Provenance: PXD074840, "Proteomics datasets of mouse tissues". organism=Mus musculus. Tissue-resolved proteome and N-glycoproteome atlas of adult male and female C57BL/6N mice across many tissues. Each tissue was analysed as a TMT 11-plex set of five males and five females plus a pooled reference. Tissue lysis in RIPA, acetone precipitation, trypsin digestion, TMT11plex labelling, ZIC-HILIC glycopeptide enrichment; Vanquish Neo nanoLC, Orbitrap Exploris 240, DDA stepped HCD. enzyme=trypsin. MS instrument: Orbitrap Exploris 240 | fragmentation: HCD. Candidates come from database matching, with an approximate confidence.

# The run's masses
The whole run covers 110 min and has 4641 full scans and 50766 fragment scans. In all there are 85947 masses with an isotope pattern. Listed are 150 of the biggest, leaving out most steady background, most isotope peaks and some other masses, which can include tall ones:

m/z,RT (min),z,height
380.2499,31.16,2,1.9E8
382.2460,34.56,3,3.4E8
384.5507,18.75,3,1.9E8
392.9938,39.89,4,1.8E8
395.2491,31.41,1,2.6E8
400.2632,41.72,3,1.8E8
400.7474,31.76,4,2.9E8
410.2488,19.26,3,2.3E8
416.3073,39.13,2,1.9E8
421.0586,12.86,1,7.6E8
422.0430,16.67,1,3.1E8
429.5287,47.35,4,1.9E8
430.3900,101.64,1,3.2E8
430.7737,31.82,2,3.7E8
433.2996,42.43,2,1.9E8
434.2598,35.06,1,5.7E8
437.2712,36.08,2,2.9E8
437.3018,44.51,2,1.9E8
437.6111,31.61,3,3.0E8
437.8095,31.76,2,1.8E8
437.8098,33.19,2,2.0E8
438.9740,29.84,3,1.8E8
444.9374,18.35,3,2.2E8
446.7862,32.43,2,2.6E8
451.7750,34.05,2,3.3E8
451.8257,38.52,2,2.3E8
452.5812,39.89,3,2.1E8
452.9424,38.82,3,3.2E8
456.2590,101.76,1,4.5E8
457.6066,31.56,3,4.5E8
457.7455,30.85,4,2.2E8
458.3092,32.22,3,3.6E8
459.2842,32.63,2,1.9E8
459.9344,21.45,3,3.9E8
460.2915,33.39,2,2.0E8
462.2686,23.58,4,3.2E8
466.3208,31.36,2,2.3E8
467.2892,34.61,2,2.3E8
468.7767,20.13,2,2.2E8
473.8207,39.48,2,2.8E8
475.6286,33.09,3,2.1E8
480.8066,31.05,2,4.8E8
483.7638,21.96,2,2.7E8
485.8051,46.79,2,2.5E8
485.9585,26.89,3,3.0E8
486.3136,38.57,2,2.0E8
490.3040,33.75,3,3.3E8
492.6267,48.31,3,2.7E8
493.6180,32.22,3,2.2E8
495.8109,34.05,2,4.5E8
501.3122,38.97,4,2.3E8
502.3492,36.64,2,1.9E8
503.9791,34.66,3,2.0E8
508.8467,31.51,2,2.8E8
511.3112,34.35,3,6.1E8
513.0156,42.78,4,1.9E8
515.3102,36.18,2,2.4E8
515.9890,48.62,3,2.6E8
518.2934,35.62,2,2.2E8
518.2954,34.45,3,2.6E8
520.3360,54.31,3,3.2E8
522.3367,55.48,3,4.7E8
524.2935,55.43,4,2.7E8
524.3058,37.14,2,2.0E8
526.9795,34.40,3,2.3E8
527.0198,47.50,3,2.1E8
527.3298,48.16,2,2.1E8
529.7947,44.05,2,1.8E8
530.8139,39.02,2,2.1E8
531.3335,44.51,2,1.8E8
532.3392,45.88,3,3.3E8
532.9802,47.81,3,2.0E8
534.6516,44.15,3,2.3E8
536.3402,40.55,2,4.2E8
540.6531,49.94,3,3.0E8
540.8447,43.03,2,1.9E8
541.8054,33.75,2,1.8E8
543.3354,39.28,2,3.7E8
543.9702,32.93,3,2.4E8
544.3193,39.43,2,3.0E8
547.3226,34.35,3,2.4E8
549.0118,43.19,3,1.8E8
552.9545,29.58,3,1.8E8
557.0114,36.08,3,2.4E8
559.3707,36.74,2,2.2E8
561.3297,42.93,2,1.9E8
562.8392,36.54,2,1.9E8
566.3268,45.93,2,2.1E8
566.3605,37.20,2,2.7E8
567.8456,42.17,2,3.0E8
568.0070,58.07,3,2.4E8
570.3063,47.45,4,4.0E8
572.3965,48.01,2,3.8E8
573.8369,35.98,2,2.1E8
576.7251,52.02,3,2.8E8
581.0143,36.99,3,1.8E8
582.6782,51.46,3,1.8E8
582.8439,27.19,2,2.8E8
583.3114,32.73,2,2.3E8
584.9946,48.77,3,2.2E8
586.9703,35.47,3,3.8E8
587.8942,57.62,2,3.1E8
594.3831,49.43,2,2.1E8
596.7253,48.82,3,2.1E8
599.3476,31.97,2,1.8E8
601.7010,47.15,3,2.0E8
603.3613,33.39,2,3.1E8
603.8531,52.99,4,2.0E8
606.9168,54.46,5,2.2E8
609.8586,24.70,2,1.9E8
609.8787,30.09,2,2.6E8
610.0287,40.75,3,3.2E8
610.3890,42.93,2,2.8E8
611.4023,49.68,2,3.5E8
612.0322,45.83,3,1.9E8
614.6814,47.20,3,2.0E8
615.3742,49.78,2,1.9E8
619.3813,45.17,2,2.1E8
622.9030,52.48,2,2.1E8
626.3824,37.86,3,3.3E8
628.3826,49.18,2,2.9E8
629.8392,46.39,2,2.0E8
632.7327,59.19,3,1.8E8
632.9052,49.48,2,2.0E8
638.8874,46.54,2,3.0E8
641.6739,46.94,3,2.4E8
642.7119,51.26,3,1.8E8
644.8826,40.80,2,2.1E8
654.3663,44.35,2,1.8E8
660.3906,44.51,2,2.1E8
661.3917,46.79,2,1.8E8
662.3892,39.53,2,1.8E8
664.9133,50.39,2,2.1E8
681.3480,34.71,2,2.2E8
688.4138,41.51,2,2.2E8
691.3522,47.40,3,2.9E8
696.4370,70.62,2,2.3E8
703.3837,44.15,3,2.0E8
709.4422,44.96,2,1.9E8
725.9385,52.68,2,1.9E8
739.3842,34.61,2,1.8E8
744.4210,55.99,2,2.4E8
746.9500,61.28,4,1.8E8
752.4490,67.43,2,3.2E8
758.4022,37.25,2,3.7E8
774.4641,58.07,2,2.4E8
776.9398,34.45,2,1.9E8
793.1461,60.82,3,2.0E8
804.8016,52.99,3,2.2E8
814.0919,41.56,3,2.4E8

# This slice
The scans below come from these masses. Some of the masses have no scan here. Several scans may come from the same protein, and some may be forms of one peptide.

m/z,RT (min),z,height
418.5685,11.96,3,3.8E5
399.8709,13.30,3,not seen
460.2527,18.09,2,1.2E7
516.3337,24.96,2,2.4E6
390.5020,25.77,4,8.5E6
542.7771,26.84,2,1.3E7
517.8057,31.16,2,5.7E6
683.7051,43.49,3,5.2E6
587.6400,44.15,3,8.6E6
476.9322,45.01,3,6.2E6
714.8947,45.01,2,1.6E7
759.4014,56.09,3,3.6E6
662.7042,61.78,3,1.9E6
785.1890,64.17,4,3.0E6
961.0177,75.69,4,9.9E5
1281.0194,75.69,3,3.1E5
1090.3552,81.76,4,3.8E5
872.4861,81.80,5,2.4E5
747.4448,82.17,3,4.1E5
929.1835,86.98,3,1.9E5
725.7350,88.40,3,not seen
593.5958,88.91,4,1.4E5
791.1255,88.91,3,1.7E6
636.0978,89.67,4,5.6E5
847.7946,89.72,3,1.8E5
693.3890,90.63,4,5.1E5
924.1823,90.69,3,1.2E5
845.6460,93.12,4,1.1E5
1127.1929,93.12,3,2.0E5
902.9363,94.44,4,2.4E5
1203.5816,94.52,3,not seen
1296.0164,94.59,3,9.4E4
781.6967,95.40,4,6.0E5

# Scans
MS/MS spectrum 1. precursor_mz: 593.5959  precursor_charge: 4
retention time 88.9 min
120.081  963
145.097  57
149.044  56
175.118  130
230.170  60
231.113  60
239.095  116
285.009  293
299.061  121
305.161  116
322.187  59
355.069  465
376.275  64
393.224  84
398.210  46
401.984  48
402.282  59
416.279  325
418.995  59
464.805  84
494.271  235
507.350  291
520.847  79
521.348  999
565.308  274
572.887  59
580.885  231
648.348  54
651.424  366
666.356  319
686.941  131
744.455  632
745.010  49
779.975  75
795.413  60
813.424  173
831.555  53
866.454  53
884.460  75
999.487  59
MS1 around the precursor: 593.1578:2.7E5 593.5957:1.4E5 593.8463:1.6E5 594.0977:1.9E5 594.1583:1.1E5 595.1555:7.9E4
Top hit: (tmt)-MK(tmt)LPIFIADAFTATAFR (very strong, 99%)
Protein: Phenazine biosynthesis-like domain-containing protein 2 (Pbld2, Q9CXN7) (or a close relative)
Identified fragments: 120.081 imm F; 175.118 y1; 230.170 tag ion; 305.161 y2-NH3; 322.187 y2; 393.224 y3; 398.210 y7-H2O++; 416.279 b3++; 464.805 b4++; 494.271 y4; 521.348 b5++; 565.308 y5; 648.348 y6-H2O; 651.424 b7++; 666.356 y6; 686.941 b8++; 744.455 b9++; 779.975 b10++; 795.413 y7-H2O; 813.424 y7; 831.555 b3; 866.454 y8-H2O; 884.460 y8; 999.487 y9

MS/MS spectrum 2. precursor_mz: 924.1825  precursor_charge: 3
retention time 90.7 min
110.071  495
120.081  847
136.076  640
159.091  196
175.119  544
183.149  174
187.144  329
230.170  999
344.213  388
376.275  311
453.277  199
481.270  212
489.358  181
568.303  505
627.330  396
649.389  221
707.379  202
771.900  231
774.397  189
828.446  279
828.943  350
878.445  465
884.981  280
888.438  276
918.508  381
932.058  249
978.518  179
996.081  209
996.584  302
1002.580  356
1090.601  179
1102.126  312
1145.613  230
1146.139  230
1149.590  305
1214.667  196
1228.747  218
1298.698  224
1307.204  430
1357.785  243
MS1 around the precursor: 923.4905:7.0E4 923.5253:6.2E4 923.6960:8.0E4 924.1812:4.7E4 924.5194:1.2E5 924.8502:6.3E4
Top hit: (tmt)-NHSPDEFK(tmt)ELILTLC(cam)NLIR (very strong, 99%)
Protein: Enoyl-[acyl-carrier-protein] reductase, mitochondrial (Mecr, Q9DCS3)
Identified fragments: 110.071 imm H; 120.081 imm F; 175.119 y1; 230.170 tag ion; 344.213 b1; 453.277 a2; 481.270 b2; 568.303 b3; 707.379 b8++; 771.900 b9++; 828.446 b10++; 828.943 b10++ isotope; 884.981 b11++; 918.508 precursor-NH3+++; 996.081 y14++; 996.584 y14++ isotope; 1002.580 y8; 1102.126 y16++; 1228.747 y10; 1357.785 y11

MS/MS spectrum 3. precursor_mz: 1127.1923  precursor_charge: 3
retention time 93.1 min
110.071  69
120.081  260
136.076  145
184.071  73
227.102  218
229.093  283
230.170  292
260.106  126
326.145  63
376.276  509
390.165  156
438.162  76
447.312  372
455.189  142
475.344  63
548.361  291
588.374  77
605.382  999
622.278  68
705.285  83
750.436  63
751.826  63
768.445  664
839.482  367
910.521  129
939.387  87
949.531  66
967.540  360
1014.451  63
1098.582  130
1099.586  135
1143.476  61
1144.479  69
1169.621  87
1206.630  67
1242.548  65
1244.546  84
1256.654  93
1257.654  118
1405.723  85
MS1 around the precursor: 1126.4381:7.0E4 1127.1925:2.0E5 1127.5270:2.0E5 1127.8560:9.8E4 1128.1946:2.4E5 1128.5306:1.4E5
Top hit: NNPEYSSFFGVMGASSAMVFSAMGAAYGTAK(tmt) (very strong, 99%)
Protein: V-type proton ATPase 16 kDa proteolipid subunit c (Atp6v0c, P63082)
Identified fragments: 120.081 imm F; 136.076 imm Y; 227.102 internal-PE; 229.093 b2; 230.170 tag ion; 260.106 internal-MGA; 326.145 b3; 376.276 y1; 390.165 internal-PEY; 438.162 b4-NH3; 447.312 y2; 455.189 b4; 548.361 y3; 605.382 y4; 705.285 b6; 750.436 y5-H2O; 768.445 y5; 839.482 y6; 910.521 y7; 939.387 b8; 949.531 y8-H2O; 967.540 y8; 1098.582 y9; 1099.586 y9 isotope; 1143.476 b10; 1144.479 b10 isotope; 1169.621 y10; 1242.548 b11; 1256.654 y11; 1257.654 y11 isotope

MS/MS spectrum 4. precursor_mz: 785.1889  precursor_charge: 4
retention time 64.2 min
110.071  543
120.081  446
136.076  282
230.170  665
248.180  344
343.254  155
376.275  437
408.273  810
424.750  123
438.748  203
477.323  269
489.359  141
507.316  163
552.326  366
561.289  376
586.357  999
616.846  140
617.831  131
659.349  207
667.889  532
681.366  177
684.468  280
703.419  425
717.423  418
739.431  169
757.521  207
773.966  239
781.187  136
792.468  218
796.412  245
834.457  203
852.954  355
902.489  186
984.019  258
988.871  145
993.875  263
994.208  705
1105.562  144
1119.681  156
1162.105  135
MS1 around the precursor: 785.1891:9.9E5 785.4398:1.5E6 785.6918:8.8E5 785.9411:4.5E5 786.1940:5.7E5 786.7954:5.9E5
Top hit: (tmt)-LK(tmt)DLGADYVLTEEELRMPETK(tmt) (very strong, 99%)
Protein: Enoyl-[acyl-carrier-protein] reductase, mitochondrial (Mecr, Q9DCS3)
Identified fragments: 136.076 imm Y; 230.170 tag ion; 343.254 b1; 376.275 y1; 408.273 b3++; 477.323 y2; 552.326 y7++; 586.357 b7++; 616.846 y8++; 667.889 b8++; 681.366 y9++; 703.419 y4; 717.423 b9++; 773.966 b10++; 796.412 y11++; 834.457 y5; 852.954 y12++; 902.489 y13++; 984.019 y14++; 1105.562 y17++; 1162.105 y18++

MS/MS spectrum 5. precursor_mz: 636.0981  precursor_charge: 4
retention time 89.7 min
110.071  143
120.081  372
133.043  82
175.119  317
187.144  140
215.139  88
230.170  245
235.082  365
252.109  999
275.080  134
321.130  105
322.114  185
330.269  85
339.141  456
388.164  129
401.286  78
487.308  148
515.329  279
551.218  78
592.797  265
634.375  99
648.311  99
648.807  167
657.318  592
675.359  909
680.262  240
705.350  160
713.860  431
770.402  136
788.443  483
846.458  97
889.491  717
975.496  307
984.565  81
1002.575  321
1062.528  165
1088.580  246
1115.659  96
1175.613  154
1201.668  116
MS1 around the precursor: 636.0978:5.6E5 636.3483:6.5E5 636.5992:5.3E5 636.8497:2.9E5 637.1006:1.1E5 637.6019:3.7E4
Compared with scan 2, this peptide measures about 229.16 Da lighter. Shared peaks include that scan's y1 and y8. Shifted by that mass, divided by the ion's charge: that scan's b2 to 252.109, b3 to 339.141, b8++ to 592.797, b9++ to 657.318, b10++ to 713.860.
Top hit: NHSPDEFK(tmt)ELILTLC(cam)NLIR (very strong, 99%)
Protein: Enoyl-[acyl-carrier-protein] reductase, mitochondrial (Mecr, Q9DCS3)
Identified fragments: 110.071 imm H; 120.081 imm F; 133.043 imm C(cam); 175.119 y1; 187.144 internal-LT-CO; 215.139 internal-LT; 230.170 tag ion; 235.082 b2-NH3; 252.109 b2; 275.080 internal-C(cam)N; 321.130 b3-H2O; 322.114 b3-NH3; 339.141 b3; 388.164 internal-LC(cam)N; 401.286 y3; 487.308 internal-K(tmt)E; 515.329 y4; 551.218 b5; 592.797 b8++; 634.375 internal-EFK(tmt); 648.311 b9-H2O++; 648.807 b9-NH3++; 657.318 b9++; 675.359 y5; 680.262 b6; 705.350 b10-NH3++; 713.860 b10++; 770.402 b11++; 788.443 y6; 846.458 internal-PDEFK(tmt); 889.491 y7; 975.496 internal-PDEFK(tmt)E; 984.565 y8-H2O; 1002.575 y8; 1062.528 b16-NH3++; 1115.659 y9; 1175.613 b18-NH3++

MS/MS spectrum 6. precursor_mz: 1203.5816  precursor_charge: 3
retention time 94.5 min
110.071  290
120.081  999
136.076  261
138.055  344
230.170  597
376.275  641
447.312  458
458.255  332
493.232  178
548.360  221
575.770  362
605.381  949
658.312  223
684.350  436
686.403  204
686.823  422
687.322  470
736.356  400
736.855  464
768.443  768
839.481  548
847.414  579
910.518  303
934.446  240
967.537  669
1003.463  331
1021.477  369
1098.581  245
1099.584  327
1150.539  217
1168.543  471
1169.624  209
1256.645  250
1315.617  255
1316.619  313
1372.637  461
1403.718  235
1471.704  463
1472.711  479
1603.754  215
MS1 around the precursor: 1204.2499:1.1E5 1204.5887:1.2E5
Relative to scan 3, this peptide measures about 229.17 Da heavier. The peaks in common include scan 3's y4, y5, y6, y7, y8, y9, y10 and y11. Moved by the same mass: scan 3's b2 to 458.255, b4 to 684.350, b6 to 934.446, b8 to 1168.543, b10 to 1372.637.
Top hit: (tmt)-NNPEYSSFFGVMGASSAMVFSAMGAAYGTAK(tmt) (very strong, 99%)
Protein: V-type proton ATPase 16 kDa proteolipid subunit c (Atp6v0c, P63082)
Identified fragments: 120.081 imm F; 136.076 imm Y; 230.170 tag ion; 376.275 y1; 447.312 y2; 458.255 b2; 548.360 y3; 605.381 y4; 684.350 b4; 768.443 y5; 839.481 y6; 847.414 b5; 910.518 y7; 934.446 b6; 967.537 y8; 1003.463 b7-H2O; 1021.477 b7; 1098.581 y9; 1099.584 y9 isotope; 1150.539 b8-H2O; 1168.543 b8; 1169.624 y10; 1256.645 y11; 1315.617 b9; 1316.619 b9 isotope; 1372.637 b10; 1403.718 y12; 1471.704 b11; 1472.711 b11 isotope

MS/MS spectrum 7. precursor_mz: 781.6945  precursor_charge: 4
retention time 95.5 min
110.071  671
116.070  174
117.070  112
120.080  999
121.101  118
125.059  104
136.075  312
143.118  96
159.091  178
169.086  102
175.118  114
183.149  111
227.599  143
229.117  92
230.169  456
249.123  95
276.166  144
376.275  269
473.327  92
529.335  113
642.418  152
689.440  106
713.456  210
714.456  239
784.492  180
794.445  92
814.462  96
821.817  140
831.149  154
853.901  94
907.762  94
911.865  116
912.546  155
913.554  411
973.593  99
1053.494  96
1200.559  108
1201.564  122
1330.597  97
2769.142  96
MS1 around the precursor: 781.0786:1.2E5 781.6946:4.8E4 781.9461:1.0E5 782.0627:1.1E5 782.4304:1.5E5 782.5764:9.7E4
Top hit: no confident match

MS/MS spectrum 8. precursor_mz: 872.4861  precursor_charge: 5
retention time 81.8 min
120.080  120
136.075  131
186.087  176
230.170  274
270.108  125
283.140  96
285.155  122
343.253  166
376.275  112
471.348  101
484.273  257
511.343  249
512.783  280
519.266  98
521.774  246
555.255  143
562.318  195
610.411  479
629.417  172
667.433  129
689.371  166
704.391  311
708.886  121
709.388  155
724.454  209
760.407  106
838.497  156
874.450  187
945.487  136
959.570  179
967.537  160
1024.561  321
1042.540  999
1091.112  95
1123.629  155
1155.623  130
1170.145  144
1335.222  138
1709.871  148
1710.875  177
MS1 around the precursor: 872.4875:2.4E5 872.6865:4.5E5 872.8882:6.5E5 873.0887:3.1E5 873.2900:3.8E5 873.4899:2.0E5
Top hit: (tmt)-LPAVGGNEGVGQVIAVGSSVSALK(tmt)PGDWVIPANAGLGTWR (strong, 90%)
Protein: Enoyl-[acyl-carrier-protein] reductase, mitochondrial (Mecr, Q9DCS3)
Identified fragments: 186.087 internal-GQ; 230.170 tag ion; 270.108 internal-PGD; 283.140 internal-PAN; 285.155 internal-VGQ; 343.253 b1; 471.348 internal-LK(tmt); 511.343 b3; 519.266 y4; 521.774 y10++; 555.255 internal-PGDWV; 610.411 b4; 629.417 internal-SALK(tmt); 667.433 b5; 689.371 y6; 724.454 b6; 760.407 y7; 838.497 b7; 874.450 y8; 945.487 y9; 967.537 b8; 1024.561 b9; 1042.540 y10; 1123.629 b10; 1155.623 y11; 1709.871 y16; 1710.875 y16 isotope

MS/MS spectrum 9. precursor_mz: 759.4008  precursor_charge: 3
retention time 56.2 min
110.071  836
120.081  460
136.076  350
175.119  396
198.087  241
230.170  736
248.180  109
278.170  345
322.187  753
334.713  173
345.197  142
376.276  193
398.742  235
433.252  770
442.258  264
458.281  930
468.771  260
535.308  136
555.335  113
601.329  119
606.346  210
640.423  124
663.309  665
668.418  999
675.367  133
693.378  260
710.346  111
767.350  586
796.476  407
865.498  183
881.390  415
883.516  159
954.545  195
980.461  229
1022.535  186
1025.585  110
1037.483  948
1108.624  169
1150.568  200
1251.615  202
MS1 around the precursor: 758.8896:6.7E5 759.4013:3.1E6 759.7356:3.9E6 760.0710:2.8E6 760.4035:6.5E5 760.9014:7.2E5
Top hit: (tmt)-DIPLQSAATLGVNPC(cam)TAYR (very strong, 99%)
Protein: Enoyl-[acyl-carrier-protein] reductase, mitochondrial (Mecr, Q9DCS3)
Identified fragments: 136.076 imm Y; 175.119 y1; 230.170 tag ion; 345.197 b1; 458.281 b2; 555.335 b3; 640.423 a4; 668.418 b4; 767.350 y6; 796.476 b5; 865.498 b6-H2O; 881.390 y7; 883.516 b6; 954.545 b7; 980.461 y8; 1025.585 b8; 1037.483 y9; 1108.624 b9-H2O; 1150.568 y10; 1251.615 y11

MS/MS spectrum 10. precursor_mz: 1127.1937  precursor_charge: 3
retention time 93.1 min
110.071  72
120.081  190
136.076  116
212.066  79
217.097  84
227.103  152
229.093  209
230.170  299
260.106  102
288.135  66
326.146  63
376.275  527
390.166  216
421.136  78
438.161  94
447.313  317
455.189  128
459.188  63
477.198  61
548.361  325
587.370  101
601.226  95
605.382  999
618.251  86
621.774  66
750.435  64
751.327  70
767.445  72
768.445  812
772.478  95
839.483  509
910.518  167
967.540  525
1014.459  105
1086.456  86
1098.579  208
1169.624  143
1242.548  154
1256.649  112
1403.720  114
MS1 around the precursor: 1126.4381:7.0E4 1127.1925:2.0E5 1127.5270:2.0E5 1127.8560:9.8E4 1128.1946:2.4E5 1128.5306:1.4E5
Same precursor as scan 3 and at about the same time. The peaks in common include scan 3's y4, y5, y6, y7, y8, y9, y10 and y11.
Top hit: NNPEYSSFFGVMGASSAMVFSAMGAAYGTAK(tmt) (very strong, 99%)
Protein: V-type proton ATPase 16 kDa proteolipid subunit c (Atp6v0c, P63082)
Identified fragments: 120.081 imm F; 136.076 imm Y; 212.066 b2-NH3; 227.103 internal-PE; 229.093 b2; 230.170 tag ion; 260.106 internal-MGA; 326.146 b3; 376.275 y1; 390.166 internal-PEY; 438.161 b4-NH3; 447.313 y2; 455.189 b4; 477.198 internal-PEYS; 548.361 y3; 587.370 y4-H2O; 601.226 b5-NH3; 605.382 y4; 618.251 b5; 750.435 y5-H2O; 768.445 y5; 839.483 y6; 910.518 y7; 967.540 y8; 1086.456 b9; 1098.579 y9; 1169.624 y10; 1242.548 b11; 1256.649 y11; 1403.720 y12

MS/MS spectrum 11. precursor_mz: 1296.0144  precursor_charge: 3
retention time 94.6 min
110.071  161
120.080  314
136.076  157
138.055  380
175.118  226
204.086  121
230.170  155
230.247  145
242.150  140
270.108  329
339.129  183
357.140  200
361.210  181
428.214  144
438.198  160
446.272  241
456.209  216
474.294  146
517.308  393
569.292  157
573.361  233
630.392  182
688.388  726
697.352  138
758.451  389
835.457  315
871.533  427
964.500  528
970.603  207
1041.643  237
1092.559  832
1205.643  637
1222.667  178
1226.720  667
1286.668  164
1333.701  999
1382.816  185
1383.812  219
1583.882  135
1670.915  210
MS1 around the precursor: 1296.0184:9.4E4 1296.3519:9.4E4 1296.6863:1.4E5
Top hit: (tmt)-MLVDFEQLQPGDSVIQN(deam)ASNSGVGQAVIQIASALR (weak, 40%); else (tmt)-MLVDFEQLQPGDSVIQNASNSGVGQAVIQIASALR selected as M+1 (very weak, 30%); else (tmt)-MLVDFEQLQPGDSVIQ(deam)NASNSGVGQAVIQIASALR (very weak, 15%)
Protein: Enoyl-[acyl-carrier-protein] reductase, mitochondrial (Mecr, Q9DCS3)
Identified fragments for the leading candidate: 120.080 imm F; 175.118 y1; 230.170 tag ion; 242.150 internal-QL; 270.108 internal-PGD; 357.140 internal-PGDS; 361.210 b1; 428.214 internal-IQN(deam)A; 446.272 y4; 456.209 internal-PGDSV; 474.294 b2; 517.308 y5; 569.292 internal-PGDSVI; 573.361 b3; 630.392 y6; 688.388 b4; 758.451 y7; 835.457 b5; 871.533 y8; 964.500 b6; 970.603 y9; 1041.643 y10; 1092.559 b7; 1205.643 b8; 1226.720 y12; 1333.701 b9; 1382.816 y14; 1383.812 y14 isotope; 1583.882 y16; 1670.915 y17

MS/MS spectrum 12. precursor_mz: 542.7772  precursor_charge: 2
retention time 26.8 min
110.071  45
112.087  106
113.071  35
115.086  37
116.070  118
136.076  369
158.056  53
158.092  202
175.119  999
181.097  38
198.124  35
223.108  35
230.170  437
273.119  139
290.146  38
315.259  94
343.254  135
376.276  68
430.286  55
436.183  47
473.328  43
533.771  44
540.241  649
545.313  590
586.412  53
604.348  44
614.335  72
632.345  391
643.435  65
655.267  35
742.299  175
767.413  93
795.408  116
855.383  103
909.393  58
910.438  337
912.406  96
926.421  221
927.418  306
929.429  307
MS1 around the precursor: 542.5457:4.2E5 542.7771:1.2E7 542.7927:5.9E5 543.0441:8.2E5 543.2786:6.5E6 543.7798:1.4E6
Top hit: (tmt)-LSDSYDR (very strong, 99%)
Protein: Phenazine biosynthesis-like domain-containing protein 2 (Pbld2, Q9CXN7) (or a close relative)
Identified fragments: 112.087 imm R-NH3; 136.076 imm Y; 158.092 y1-NH3; 175.119 y1; 230.170 tag ion; 273.119 y2-NH3; 290.146 y2; 315.259 a1; 343.254 b1; 430.286 b2; 436.183 y3-NH3; 533.771 precursor-H2O++; 540.241 y4; 545.313 b3; 604.348 a4; 614.335 b4-H2O; 632.345 b4; 655.267 y5; 742.299 y6; 767.413 a5; 795.408 b5; 910.438 b6

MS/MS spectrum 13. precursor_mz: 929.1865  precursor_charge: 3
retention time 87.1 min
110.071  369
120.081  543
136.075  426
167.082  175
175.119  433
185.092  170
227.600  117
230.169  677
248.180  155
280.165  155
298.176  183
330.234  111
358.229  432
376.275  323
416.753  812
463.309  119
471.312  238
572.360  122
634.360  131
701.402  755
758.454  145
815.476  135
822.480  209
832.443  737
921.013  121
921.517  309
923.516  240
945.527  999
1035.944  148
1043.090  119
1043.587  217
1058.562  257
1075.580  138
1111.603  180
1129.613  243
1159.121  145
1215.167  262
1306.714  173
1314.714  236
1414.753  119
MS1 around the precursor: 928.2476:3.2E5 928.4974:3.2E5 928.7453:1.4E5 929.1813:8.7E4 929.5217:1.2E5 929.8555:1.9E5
Top hit: (tmt)-QLTEMLPSILNQLGADSLTSLRR (strong, 90%)
Protein: Transcription factor BTF3 (Btf3, Q64152)
Identified fragments: 167.082 internal-PS-H2O; 175.119 y1; 185.092 internal-PS; 230.169 tag ion; 280.165 internal-LPS-H2O; 298.176 internal-LPS; 330.234 a1; 358.229 b1; 416.753 y7++; 471.312 b2; 572.360 b3; 701.402 b4; 815.476 y7-NH3; 832.443 b5; 921.013 y17++; 923.516 precursor-NH3+++; 945.527 b6; 1058.562 y10-NH3; 1075.580 y10; 1111.603 b8-H2O; 1129.613 b8

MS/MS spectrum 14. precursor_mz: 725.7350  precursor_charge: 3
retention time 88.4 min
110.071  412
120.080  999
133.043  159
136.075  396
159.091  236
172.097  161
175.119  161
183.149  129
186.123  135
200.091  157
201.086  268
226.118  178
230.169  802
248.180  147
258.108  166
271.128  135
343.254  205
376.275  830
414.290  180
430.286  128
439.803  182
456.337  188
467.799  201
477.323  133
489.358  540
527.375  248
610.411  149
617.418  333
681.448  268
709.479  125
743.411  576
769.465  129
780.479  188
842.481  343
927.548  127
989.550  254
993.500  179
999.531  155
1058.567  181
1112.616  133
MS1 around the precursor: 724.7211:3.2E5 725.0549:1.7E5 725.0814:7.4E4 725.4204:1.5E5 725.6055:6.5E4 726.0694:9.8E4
Top hit: (tmt)-LSPTDVFC(cam)VFYQLK(tmt) (very strong, 99%)
Protein: Proteasome assembly chaperone 1 (Psmg1, Q9JK23)
Identified fragments: 120.080 imm F; 133.043 imm C(cam); 136.075 imm Y; 230.169 tag ion; 343.254 b1; 376.275 y1; 430.286 b2; 489.358 y2; 617.418 y3; 743.411 b5; 780.479 y4; 842.481 b6; 927.548 y5; 989.550 b7

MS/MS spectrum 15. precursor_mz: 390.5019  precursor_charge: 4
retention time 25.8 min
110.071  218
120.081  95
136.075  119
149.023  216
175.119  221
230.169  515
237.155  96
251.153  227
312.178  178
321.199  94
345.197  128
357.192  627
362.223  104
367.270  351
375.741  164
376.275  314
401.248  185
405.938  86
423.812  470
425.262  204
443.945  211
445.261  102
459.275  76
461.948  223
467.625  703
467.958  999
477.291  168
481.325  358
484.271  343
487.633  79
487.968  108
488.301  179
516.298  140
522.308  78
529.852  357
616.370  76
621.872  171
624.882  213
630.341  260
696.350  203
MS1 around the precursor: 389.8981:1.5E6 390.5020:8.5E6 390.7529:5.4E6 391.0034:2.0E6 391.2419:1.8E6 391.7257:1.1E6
Top hit: (tmt)-DRPDIK(tmt)K(tmt) (very strong, 99%)
Protein: Enoyl-[acyl-carrier-protein] reductase, mitochondrial (Mecr, Q9DCS3) (or a close relative)
Identified fragments: 230.169 tag ion; 251.153 b2++; 345.197 b1; 357.192 b4++; 367.270 y2++; 376.275 y1; 423.812 y3++; 481.325 y4++; 484.271 b2-NH3; 529.852 y5++; 696.350 b4-NH3

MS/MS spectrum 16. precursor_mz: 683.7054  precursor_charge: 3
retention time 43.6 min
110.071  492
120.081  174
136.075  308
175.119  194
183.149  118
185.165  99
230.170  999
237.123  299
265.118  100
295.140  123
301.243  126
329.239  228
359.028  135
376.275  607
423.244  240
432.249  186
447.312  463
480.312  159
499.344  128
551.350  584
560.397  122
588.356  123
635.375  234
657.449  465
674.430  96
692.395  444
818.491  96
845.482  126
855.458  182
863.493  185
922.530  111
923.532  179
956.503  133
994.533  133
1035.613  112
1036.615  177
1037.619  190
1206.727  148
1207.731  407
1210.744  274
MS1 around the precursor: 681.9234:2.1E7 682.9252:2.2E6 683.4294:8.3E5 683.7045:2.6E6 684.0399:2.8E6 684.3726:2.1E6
Top hit: (tmt)-HLAPGGTMVTYGGMAK(tmt) (very strong, 99%)
Protein: Enoyl-[acyl-carrier-protein] reductase, mitochondrial (Mecr, Q9DCS3)
Identified fragments: 110.071 imm H; 136.075 imm Y; 230.170 tag ion; 237.123 internal-TY-CO; 265.118 internal-TY; 376.275 y1; 423.244 b7-H2O++; 432.249 b7++; 447.312 y2; 480.312 b2; 551.350 b3; 635.375 y4; 692.395 y5; 845.482 b7-H2O; 855.458 y6; 863.493 b7; 956.503 y7; 994.533 b8

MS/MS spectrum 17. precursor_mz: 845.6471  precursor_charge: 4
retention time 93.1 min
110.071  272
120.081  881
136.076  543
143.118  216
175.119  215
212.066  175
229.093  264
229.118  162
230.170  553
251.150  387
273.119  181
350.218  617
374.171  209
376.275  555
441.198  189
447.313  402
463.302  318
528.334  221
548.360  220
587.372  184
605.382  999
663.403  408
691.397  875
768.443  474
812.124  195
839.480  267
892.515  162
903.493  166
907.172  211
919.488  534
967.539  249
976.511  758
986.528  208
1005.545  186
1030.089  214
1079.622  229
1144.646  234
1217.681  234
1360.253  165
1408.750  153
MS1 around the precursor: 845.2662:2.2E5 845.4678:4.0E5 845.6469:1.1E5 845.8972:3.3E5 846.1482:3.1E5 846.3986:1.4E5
Same neutral mass as scan 10, at another charge and at about the same time. The peaks in common include that scan's b2, y1, y2, y3, y4, y5, y6 and y8.
Top hit: NNPEYSSFFGVMGASSAMVFSAMGAAYGTAK(tmt) (strong, 90%)
Protein: V-type proton ATPase 16 kDa proteolipid subunit c (Atp6v0c, P63082)
Identified fragments: 120.081 imm F; 136.076 imm Y; 212.066 b2-NH3; 229.093 b2; 230.170 tag ion; 376.275 y1; 447.313 y2; 548.360 y3; 587.372 y4-H2O; 605.382 y4; 768.443 y5; 839.480 y6; 892.515 y7-H2O; 967.539 y8

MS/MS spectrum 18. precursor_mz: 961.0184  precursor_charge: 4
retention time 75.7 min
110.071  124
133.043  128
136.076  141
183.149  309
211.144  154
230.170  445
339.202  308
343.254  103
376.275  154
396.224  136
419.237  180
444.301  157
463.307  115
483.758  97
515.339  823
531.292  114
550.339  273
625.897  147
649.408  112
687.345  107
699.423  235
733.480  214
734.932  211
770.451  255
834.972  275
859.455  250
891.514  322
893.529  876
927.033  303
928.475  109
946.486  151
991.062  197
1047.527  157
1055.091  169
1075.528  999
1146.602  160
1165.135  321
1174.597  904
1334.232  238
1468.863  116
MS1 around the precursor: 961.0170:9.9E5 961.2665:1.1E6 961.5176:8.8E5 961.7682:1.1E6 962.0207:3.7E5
Top hit: (tmt)-LTAPSC(cam)SEVPLQGYQQALEASMK(tmt)PFVSSK(tmt) (very strong, 99%)
Protein: Enoyl-[acyl-carrier-protein] reductase, mitochondrial (Mecr, Q9DCS3)
Identified fragments: 133.043 imm C(cam); 136.076 imm Y; 183.149 internal-PL-CO; 211.144 internal-PL; 230.170 tag ion; 339.202 internal-PLQ; 343.254 b1; 376.275 y1; 396.224 internal-PLQG; 444.301 b2; 463.307 y2; 515.339 b3; 550.339 y3; 625.897 y7++; 649.408 y4; 687.345 internal-PLQGYQ; 699.423 b5; 734.932 y9++; 770.451 y10++; 834.972 y11++; 859.455 b6; 891.514 y12++; 893.529 y6; 927.033 y13++; 928.475 b7-H2O; 946.486 b7; 991.062 y14++; 1047.527 a8; 1055.091 y15++; 1075.528 b8; 1146.602 a9; 1165.135 y17++; 1174.597 b9; 1334.232 y20++; 1468.863 y9

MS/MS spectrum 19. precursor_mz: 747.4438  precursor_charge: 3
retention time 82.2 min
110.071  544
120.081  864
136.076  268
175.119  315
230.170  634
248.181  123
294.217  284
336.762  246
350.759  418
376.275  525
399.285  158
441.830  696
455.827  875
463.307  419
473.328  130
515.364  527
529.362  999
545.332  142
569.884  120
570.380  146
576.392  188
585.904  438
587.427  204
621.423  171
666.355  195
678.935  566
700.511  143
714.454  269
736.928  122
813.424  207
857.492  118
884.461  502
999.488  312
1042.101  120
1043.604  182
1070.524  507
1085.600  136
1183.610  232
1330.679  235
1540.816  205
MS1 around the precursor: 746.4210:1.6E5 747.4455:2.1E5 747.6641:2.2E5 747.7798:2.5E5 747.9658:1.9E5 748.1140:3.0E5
Relative to scan 1, the neutral mass is about 131.04 Da lighter. Recurring here: that scan's y1, y6, y7, y8 and y9. Shifted by that mass, divided by the ion's charge: that scan's b3 to 700.511 (b2 here), b3++ to 350.759 (b2++ here), b4++ to 399.285 (b3++ here), b5++ to 455.827 (b4++ here), b7++ to 585.904 (b6++ here).
Top hit: (tmt)-K(tmt)LPIFIADAFTATAFR (very strong, 99%)
Protein: Phenazine biosynthesis-like domain-containing protein 2 (Pbld2, Q9CXN7) (or a close relative)
Identified fragments: 120.081 imm F; 175.119 y1; 230.170 tag ion; 294.217 b1++; 350.759 b2++; 399.285 b3++; 455.827 b4++; 529.362 b5++; 585.904 b6++; 587.427 b1; 621.423 b7++; 666.355 y6; 678.935 b8++; 700.511 b2; 714.454 b9++; 813.424 y7; 884.461 y8; 999.488 y9; 1070.524 y10; 1183.610 y11; 1330.679 y12; 1540.816 y14

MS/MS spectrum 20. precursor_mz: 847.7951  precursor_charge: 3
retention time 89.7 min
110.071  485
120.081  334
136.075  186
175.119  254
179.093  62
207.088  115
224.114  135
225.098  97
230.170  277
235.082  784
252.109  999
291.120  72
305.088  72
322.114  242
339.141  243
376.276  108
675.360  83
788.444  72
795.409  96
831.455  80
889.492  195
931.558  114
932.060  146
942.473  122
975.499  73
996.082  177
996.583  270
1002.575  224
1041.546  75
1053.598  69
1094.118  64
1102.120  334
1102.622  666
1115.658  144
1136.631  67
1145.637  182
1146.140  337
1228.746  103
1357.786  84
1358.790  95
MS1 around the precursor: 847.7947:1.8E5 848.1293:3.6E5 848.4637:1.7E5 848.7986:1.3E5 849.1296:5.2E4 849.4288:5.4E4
The same neutral mass as scan 5, at another charge and at about the same time. The peaks in common include scan 5's b2, b3, y1, y5, y6, y7, y8 and y9.
Top hit: NHSPDEFK(tmt)ELILTLC(cam)NLIR (very strong, 99%)
Protein: Enoyl-[acyl-carrier-protein] reductase, mitochondrial (Mecr, Q9DCS3)
Identified fragments: 110.071 imm H; 120.081 imm F; 175.119 y1; 207.088 internal-HS-H2O; 224.114 a2; 225.098 internal-HS; 230.170 tag ion; 235.082 b2-NH3; 252.109 b2; 322.114 b3-NH3; 339.141 b3; 675.360 y5; 788.444 y6; 889.492 y7; 931.558 y13++; 932.060 y13++ isotope; 975.499 internal-PDEFK(tmt)E; 996.082 y14++; 996.583 y14++ isotope; 1002.575 y8; 1053.598 y15++; 1102.120 y16++; 1102.622 y16++ isotope; 1115.658 y9; 1136.631 y17-H2O++; 1145.637 y17++; 1146.140 y17++ isotope; 1228.746 y10; 1357.786 y11; 1358.790 y11 isotope

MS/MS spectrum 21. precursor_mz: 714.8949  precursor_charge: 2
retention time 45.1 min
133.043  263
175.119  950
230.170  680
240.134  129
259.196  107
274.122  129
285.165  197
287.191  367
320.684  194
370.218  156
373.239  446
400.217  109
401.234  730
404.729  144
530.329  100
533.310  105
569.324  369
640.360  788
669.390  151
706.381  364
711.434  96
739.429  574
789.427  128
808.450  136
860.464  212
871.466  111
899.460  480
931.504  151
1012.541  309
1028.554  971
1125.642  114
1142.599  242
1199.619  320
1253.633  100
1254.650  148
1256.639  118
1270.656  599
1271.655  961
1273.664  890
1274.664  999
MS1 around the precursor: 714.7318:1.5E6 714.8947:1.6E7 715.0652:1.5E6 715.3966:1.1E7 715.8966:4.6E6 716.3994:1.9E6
Top hit: (tmt)-GNPAAVC(cam)LLER (very strong, 99%)
Protein: Phenazine biosynthesis-like domain-containing protein 2 (Pbld2, Q9CXN7) (or a close relative)
Identified fragments: 133.043 imm C(cam); 175.119 y1; 230.170 tag ion; 240.134 internal-PAA; 259.196 a1; 274.122 internal-C(cam)L; 287.191 b1; 373.239 a2; 400.217 y3-NH3; 401.234 b2; 530.329 y4; 569.324 b4; 640.360 b5; 706.381 precursor-NH3++; 711.434 a6; 739.429 b6; 789.427 y6; 860.464 y7; 871.466 a7; 899.460 b7; 931.504 y8; 1012.541 b8; 1028.554 y9; 1142.599 y10

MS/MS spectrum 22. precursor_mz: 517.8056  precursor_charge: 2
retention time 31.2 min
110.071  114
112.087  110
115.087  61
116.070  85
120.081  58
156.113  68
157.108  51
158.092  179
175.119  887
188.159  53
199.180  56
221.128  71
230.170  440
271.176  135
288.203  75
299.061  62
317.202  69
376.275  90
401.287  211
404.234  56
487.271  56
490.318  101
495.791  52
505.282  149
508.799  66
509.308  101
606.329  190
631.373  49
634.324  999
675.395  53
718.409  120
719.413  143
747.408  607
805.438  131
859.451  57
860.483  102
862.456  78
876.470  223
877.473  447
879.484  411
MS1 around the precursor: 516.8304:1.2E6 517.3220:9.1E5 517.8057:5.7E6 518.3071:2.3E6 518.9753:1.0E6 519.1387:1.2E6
Top hit: (tmt)-SSTELLR (very strong, 99%)
Protein: Enoyl-[acyl-carrier-protein] reductase, mitochondrial (Mecr, Q9DCS3)
Identified fragments: 112.087 imm R-NH3; 157.108 y1-H2O; 158.092 y1-NH3; 175.119 y1; 230.170 tag ion; 271.176 y2-NH3; 288.203 y2; 317.202 b1; 401.287 y3; 404.234 b2; 487.271 b3-H2O; 505.282 b3; 508.799 precursor-H2O++; 606.329 a4; 631.373 y5; 634.324 b4; 718.409 y6; 719.413 a5; 747.408 b5; 860.483 b6

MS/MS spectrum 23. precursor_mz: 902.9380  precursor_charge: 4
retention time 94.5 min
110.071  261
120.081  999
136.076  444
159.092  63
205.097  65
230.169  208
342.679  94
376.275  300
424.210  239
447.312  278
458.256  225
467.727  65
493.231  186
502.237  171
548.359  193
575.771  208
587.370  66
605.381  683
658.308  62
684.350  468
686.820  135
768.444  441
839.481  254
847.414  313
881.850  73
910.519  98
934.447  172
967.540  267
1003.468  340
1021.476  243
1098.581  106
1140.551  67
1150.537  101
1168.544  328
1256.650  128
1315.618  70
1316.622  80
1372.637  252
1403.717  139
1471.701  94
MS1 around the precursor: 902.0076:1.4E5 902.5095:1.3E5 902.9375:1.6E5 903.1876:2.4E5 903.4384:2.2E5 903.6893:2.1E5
The same neutral mass as scan 6, in a different charge state and at about the same time. The peaks in common include that scan's y4, y5, y6, y7, y8, y9, y11 and y12.
Top hit: (tmt)-NNPEYSSFFGVMGASSAMVFSAMGAAYGTAK(tmt) (very strong, 99%)
Protein: V-type proton ATPase 16 kDa proteolipid subunit c (Atp6v0c, P63082)
Identified fragments: 120.081 imm F; 136.076 imm Y; 205.097 internal-FG; 230.169 tag ion; 376.275 y1; 447.312 y2; 458.256 b2; 548.359 y3; 587.370 y4-H2O; 605.381 y4; 684.350 b4; 768.444 y5; 839.481 y6; 847.414 b5; 910.519 y7; 934.447 b6; 967.540 y8; 1003.468 b7-H2O; 1021.476 b7; 1098.581 y9; 1140.551 a8; 1150.537 b8-H2O; 1168.544 b8; 1256.650 y11; 1315.618 b9; 1316.622 b9 isotope; 1372.637 b10; 1403.717 y12; 1471.701 b11

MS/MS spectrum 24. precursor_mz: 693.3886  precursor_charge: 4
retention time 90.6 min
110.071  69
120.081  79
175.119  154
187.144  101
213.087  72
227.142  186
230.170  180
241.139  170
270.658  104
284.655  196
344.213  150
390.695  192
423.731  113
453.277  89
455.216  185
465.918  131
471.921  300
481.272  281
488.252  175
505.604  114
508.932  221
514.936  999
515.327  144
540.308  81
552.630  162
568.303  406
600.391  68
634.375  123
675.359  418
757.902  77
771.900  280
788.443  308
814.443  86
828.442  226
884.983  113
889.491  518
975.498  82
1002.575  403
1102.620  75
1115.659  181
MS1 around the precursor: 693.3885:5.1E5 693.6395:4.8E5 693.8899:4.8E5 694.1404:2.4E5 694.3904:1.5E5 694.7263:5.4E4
Same neutral mass as scan 2, in a different charge state and at about the same time. Shared peaks include that scan's b1, b2, b3, b9++, b10++, b11++, y1 and y8.
Top hit: (tmt)-NHSPDEFK(tmt)ELILTLC(cam)NLIR (very strong, 99%)
Protein: Enoyl-[acyl-carrier-protein] reductase, mitochondrial (Mecr, Q9DCS3)
Identified fragments: 110.071 imm H; 120.081 imm F; 175.119 y1; 213.087 internal-PD; 230.170 tag ion; 241.139 b2++; 284.655 b3++; 344.213 b1; 390.695 b5++; 453.277 a2; 455.216 b6++; 471.921 b8+++; 481.272 b2; 488.252 internal-LTLC(cam); 514.936 b9+++; 515.327 y4; 540.308 a3; 552.630 b10+++; 568.303 b3; 600.391 internal-K(tmt)EL; 634.375 internal-EFK(tmt); 675.359 y5; 771.900 b9++; 788.443 y6; 828.442 b10++; 884.983 b11++; 889.491 y7; 975.498 internal-PDEFK(tmt)E; 1002.575 y8; 1115.659 y9

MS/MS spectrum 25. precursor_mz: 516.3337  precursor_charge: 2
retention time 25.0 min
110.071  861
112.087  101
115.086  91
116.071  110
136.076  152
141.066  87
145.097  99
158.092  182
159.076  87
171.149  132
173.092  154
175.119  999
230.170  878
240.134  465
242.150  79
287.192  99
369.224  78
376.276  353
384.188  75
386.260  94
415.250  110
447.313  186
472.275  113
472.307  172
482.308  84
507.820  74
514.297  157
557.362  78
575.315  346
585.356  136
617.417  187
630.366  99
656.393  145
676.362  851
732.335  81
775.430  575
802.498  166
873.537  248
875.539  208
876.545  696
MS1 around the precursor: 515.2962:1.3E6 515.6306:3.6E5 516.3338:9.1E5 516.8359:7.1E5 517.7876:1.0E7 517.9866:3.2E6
Top hit: (tmt)-GAGLGAK(tmt) (strong, 90%)
Protein: RNA-binding protein 5 (Rbm5, Q91YE7)
Identified fragments: 230.170 tag ion; 287.192 b1; 376.276 y1; 415.250 b3; 447.313 y2; 507.820 precursor-NH3++; 557.362 a5; 585.356 b5; 617.417 y4; 656.393 b6

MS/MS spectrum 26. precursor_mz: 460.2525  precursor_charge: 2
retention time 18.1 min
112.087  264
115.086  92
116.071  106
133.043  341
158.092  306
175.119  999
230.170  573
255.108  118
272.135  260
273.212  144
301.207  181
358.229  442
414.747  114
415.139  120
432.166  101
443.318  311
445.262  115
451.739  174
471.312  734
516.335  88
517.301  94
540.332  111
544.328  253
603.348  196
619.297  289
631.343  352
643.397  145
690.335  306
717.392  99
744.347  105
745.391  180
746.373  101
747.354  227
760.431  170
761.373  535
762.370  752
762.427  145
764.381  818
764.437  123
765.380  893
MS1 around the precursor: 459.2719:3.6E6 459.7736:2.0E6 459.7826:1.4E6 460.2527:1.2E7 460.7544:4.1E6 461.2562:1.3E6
Top hit: no confident match

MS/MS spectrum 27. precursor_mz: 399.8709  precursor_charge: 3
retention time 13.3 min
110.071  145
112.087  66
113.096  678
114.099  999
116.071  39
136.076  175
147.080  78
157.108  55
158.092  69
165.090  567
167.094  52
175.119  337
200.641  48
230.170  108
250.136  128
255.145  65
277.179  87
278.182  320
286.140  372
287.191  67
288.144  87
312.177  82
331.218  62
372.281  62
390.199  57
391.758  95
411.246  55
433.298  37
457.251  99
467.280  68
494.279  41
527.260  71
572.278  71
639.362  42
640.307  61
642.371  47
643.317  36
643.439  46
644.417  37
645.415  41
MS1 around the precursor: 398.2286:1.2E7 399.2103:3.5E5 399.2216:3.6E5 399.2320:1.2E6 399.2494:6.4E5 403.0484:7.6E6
Top hit: (tmt)-C(cam)HVDGGAPR (very strong, 99%)
Protein: Intercellular adhesion molecule 1 (Icam1, P13597)
Identified fragments: 110.071 imm H; 112.087 imm R-NH3; 157.108 y1-H2O; 158.092 y1-NH3; 175.119 y1; 230.170 tag ion; 255.145 y2-NH3; 390.199 b1; 457.251 y5; 527.260 b2; 572.278 y6

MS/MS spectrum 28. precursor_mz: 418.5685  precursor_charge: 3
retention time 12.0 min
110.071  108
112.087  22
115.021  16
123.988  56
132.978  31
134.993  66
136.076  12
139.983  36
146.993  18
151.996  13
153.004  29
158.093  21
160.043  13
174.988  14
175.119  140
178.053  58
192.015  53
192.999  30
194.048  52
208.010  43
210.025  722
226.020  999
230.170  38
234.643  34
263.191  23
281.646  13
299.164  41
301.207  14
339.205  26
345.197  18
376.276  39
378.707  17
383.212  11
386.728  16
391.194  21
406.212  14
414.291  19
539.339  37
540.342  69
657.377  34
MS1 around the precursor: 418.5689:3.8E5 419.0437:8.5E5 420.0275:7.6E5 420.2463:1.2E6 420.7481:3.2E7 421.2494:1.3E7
Top hit: (tmt)-AIAGDEHRR (strong, 90%)
Protein: Serine/threonine-protein phosphatase 5 (Ppp5c, Q60676)
Identified fragments: 110.071 imm H; 112.087 imm R-NH3; 158.093 y1-NH3; 175.119 y1; 230.170 tag ion; 234.643 y3++; 299.164 y4++; 301.207 b1; 414.291 b2; 657.377 b5

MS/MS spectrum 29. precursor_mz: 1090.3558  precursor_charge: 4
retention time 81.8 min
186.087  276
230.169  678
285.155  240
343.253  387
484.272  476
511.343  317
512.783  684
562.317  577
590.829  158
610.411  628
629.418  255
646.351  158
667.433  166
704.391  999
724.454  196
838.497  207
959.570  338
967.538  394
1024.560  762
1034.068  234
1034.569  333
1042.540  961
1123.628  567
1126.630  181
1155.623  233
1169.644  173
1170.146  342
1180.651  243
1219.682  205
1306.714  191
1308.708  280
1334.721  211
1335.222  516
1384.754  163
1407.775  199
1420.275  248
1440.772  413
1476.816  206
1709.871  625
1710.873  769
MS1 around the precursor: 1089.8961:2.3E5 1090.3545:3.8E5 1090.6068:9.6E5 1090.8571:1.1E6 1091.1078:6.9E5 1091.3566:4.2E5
Same neutral mass as scan 8, at another charge and at about the same time. The peaks in common include scan 8's b6, b7, b8, b9, b10, y10, y11 and y16.
Top hit: (tmt)-LPAVGGNEGVGQVIAVGSSVSALK(tmt)PGDWVIPANAGLGTWR (strong, 90%)
Protein: Enoyl-[acyl-carrier-protein] reductase, mitochondrial (Mecr, Q9DCS3)
Identified fragments: 186.087 internal-GQ; 230.169 tag ion; 285.155 internal-VGQ; 343.253 b1; 511.343 b3; 610.411 b4; 629.418 internal-SALK(tmt); 667.433 b5; 724.454 b6; 838.497 b7; 967.538 b8; 1024.560 b9; 1034.068 y17++; 1034.569 y17++ isotope; 1042.540 y10; 1123.628 b10; 1155.623 y11; 1169.644 y20++; 1170.146 y20++ isotope; 1180.651 b11; 1308.708 b12; 1334.721 y24++; 1335.222 y24++ isotope; 1407.775 b13; 1440.772 y13; 1709.871 y16; 1710.873 y16 isotope

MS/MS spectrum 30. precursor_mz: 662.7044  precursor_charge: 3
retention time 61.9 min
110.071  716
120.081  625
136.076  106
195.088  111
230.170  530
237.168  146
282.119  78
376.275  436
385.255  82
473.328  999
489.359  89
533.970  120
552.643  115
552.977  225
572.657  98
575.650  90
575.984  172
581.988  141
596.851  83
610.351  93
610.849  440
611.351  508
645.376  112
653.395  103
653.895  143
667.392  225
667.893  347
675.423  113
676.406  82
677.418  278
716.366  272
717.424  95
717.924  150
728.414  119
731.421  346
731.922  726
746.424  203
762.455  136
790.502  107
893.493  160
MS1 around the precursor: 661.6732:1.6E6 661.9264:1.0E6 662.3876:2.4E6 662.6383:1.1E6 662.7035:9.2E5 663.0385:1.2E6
Top hit: (tmt)-NSTLTFVTMSGELK(tmt) (very strong, 99%)
Protein: Phenazine biosynthesis-like domain-containing protein 2 (Pbld2, Q9CXN7) (or a close relative)
Identified fragments: 120.081 imm F; 230.170 tag ion; 376.275 y1; 489.359 y2; 645.376 b4; 675.423 y4; 728.414 b5-H2O; 746.424 b5; 762.455 y5; 893.493 b6

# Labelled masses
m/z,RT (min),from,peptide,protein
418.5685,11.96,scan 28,(tmt)-AIAGDEHRR,Ppp5c
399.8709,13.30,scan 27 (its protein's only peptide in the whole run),(tmt)-C(cam)HVDGGAPR,Icam1 (rests on one peptide)
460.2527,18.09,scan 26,no label,-
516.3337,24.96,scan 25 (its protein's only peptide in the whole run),(tmt)-GAGLGAK(tmt),Rbm5 (rests on one peptide)
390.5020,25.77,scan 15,(tmt)-DRPDIK(tmt)K(tmt),Mecr (or a close relative)
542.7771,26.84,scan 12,(tmt)-LSDSYDR,Pbld2 (or a close relative)
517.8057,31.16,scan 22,(tmt)-SSTELLR,Mecr
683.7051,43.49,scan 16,(tmt)-HLAPGGTMVTYGGMAK(tmt),Mecr
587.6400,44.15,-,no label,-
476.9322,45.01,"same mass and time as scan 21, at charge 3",(tmt)-GNPAAVC(cam)LLER,Pbld2 (or a close relative)
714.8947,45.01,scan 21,(tmt)-GNPAAVC(cam)LLER,Pbld2 (or a close relative)
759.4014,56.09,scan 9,(tmt)-DIPLQSAATLGVNPC(cam)TAYR,Mecr
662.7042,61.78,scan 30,(tmt)-NSTLTFVTMSGELK(tmt),Pbld2 (or a close relative)
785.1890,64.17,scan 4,(tmt)-LK(tmt)DLGADYVLTEEELRMPETK(tmt),Mecr
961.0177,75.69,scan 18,(tmt)-LTAPSC(cam)SEVPLQGYQQALEASMK(tmt)PFVSSK(tmt),Mecr
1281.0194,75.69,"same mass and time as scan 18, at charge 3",(tmt)-LTAPSC(cam)SEVPLQGYQQALEASMK(tmt)PFVSSK(tmt),Mecr
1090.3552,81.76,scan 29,(tmt)-LPAVGGNEGVGQVIAVGSSVSALK(tmt)PGDWVIPANAGLGTWR,Mecr
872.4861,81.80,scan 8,(tmt)-LPAVGGNEGVGQVIAVGSSVSALK(tmt)PGDWVIPANAGLGTWR,Mecr
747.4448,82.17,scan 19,(tmt)-K(tmt)LPIFIADAFTATAFR,Pbld2 (or a close relative)
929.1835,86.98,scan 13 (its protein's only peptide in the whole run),(tmt)-QLTEMLPSILNQLGADSLTSLRR,Btf3 (rests on one peptide)
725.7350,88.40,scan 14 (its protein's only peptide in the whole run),(tmt)-LSPTDVFC(cam)VFYQLK(tmt),Psmg1 (rests on one peptide)
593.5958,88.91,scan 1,(tmt)-MK(tmt)LPIFIADAFTATAFR,Pbld2 (or a close relative)
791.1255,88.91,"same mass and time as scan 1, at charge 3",(tmt)-MK(tmt)LPIFIADAFTATAFR,Pbld2 (or a close relative)
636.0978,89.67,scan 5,NHSPDEFK(tmt)ELILTLC(cam)NLIR,Mecr
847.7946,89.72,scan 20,NHSPDEFK(tmt)ELILTLC(cam)NLIR,Mecr
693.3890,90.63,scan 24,(tmt)-NHSPDEFK(tmt)ELILTLC(cam)NLIR,Mecr
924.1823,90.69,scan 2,(tmt)-NHSPDEFK(tmt)ELILTLC(cam)NLIR,Mecr
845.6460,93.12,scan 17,NNPEYSSFFGVMGASSAMVFSAMGAAYGTAK(tmt),Atp6v0c
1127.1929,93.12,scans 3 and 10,NNPEYSSFFGVMGASSAMVFSAMGAAYGTAK(tmt),Atp6v0c
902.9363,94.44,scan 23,(tmt)-NNPEYSSFFGVMGASSAMVFSAMGAAYGTAK(tmt),Atp6v0c
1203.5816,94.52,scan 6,(tmt)-NNPEYSSFFGVMGASSAMVFSAMGAAYGTAK(tmt),Atp6v0c
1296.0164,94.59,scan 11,(tmt)-MLVDFEQLQPGDSVIQN(deam)ASNSGVGQAVIQIASALR (uncertain),Mecr
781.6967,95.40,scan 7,no label,-

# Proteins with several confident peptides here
- Scans 1, 12, 19, 21 and 30: 5 peptides of Phenazine biosynthesis-like domain-containing protein 2 (Pbld2, Q9CXN7). These scans cover residues 1-28, 98-111 and 165-171 of its 288 residues. Each could also come from a close relative.
- Scans 2, 4, 5, 8, 9, 11, 15, 16, 18, 20, 22, 24 and 29: 9 peptides of Enoyl-[acyl-carrier-protein] reductase, mitochondrial (Mecr, Q9DCS3). These scans cover residues 100-139, 155-208, 217-223, 228-248, 268-290, 318-336 and 340-368 of its 373 residues. 1 of the peptides could also come from a close relative.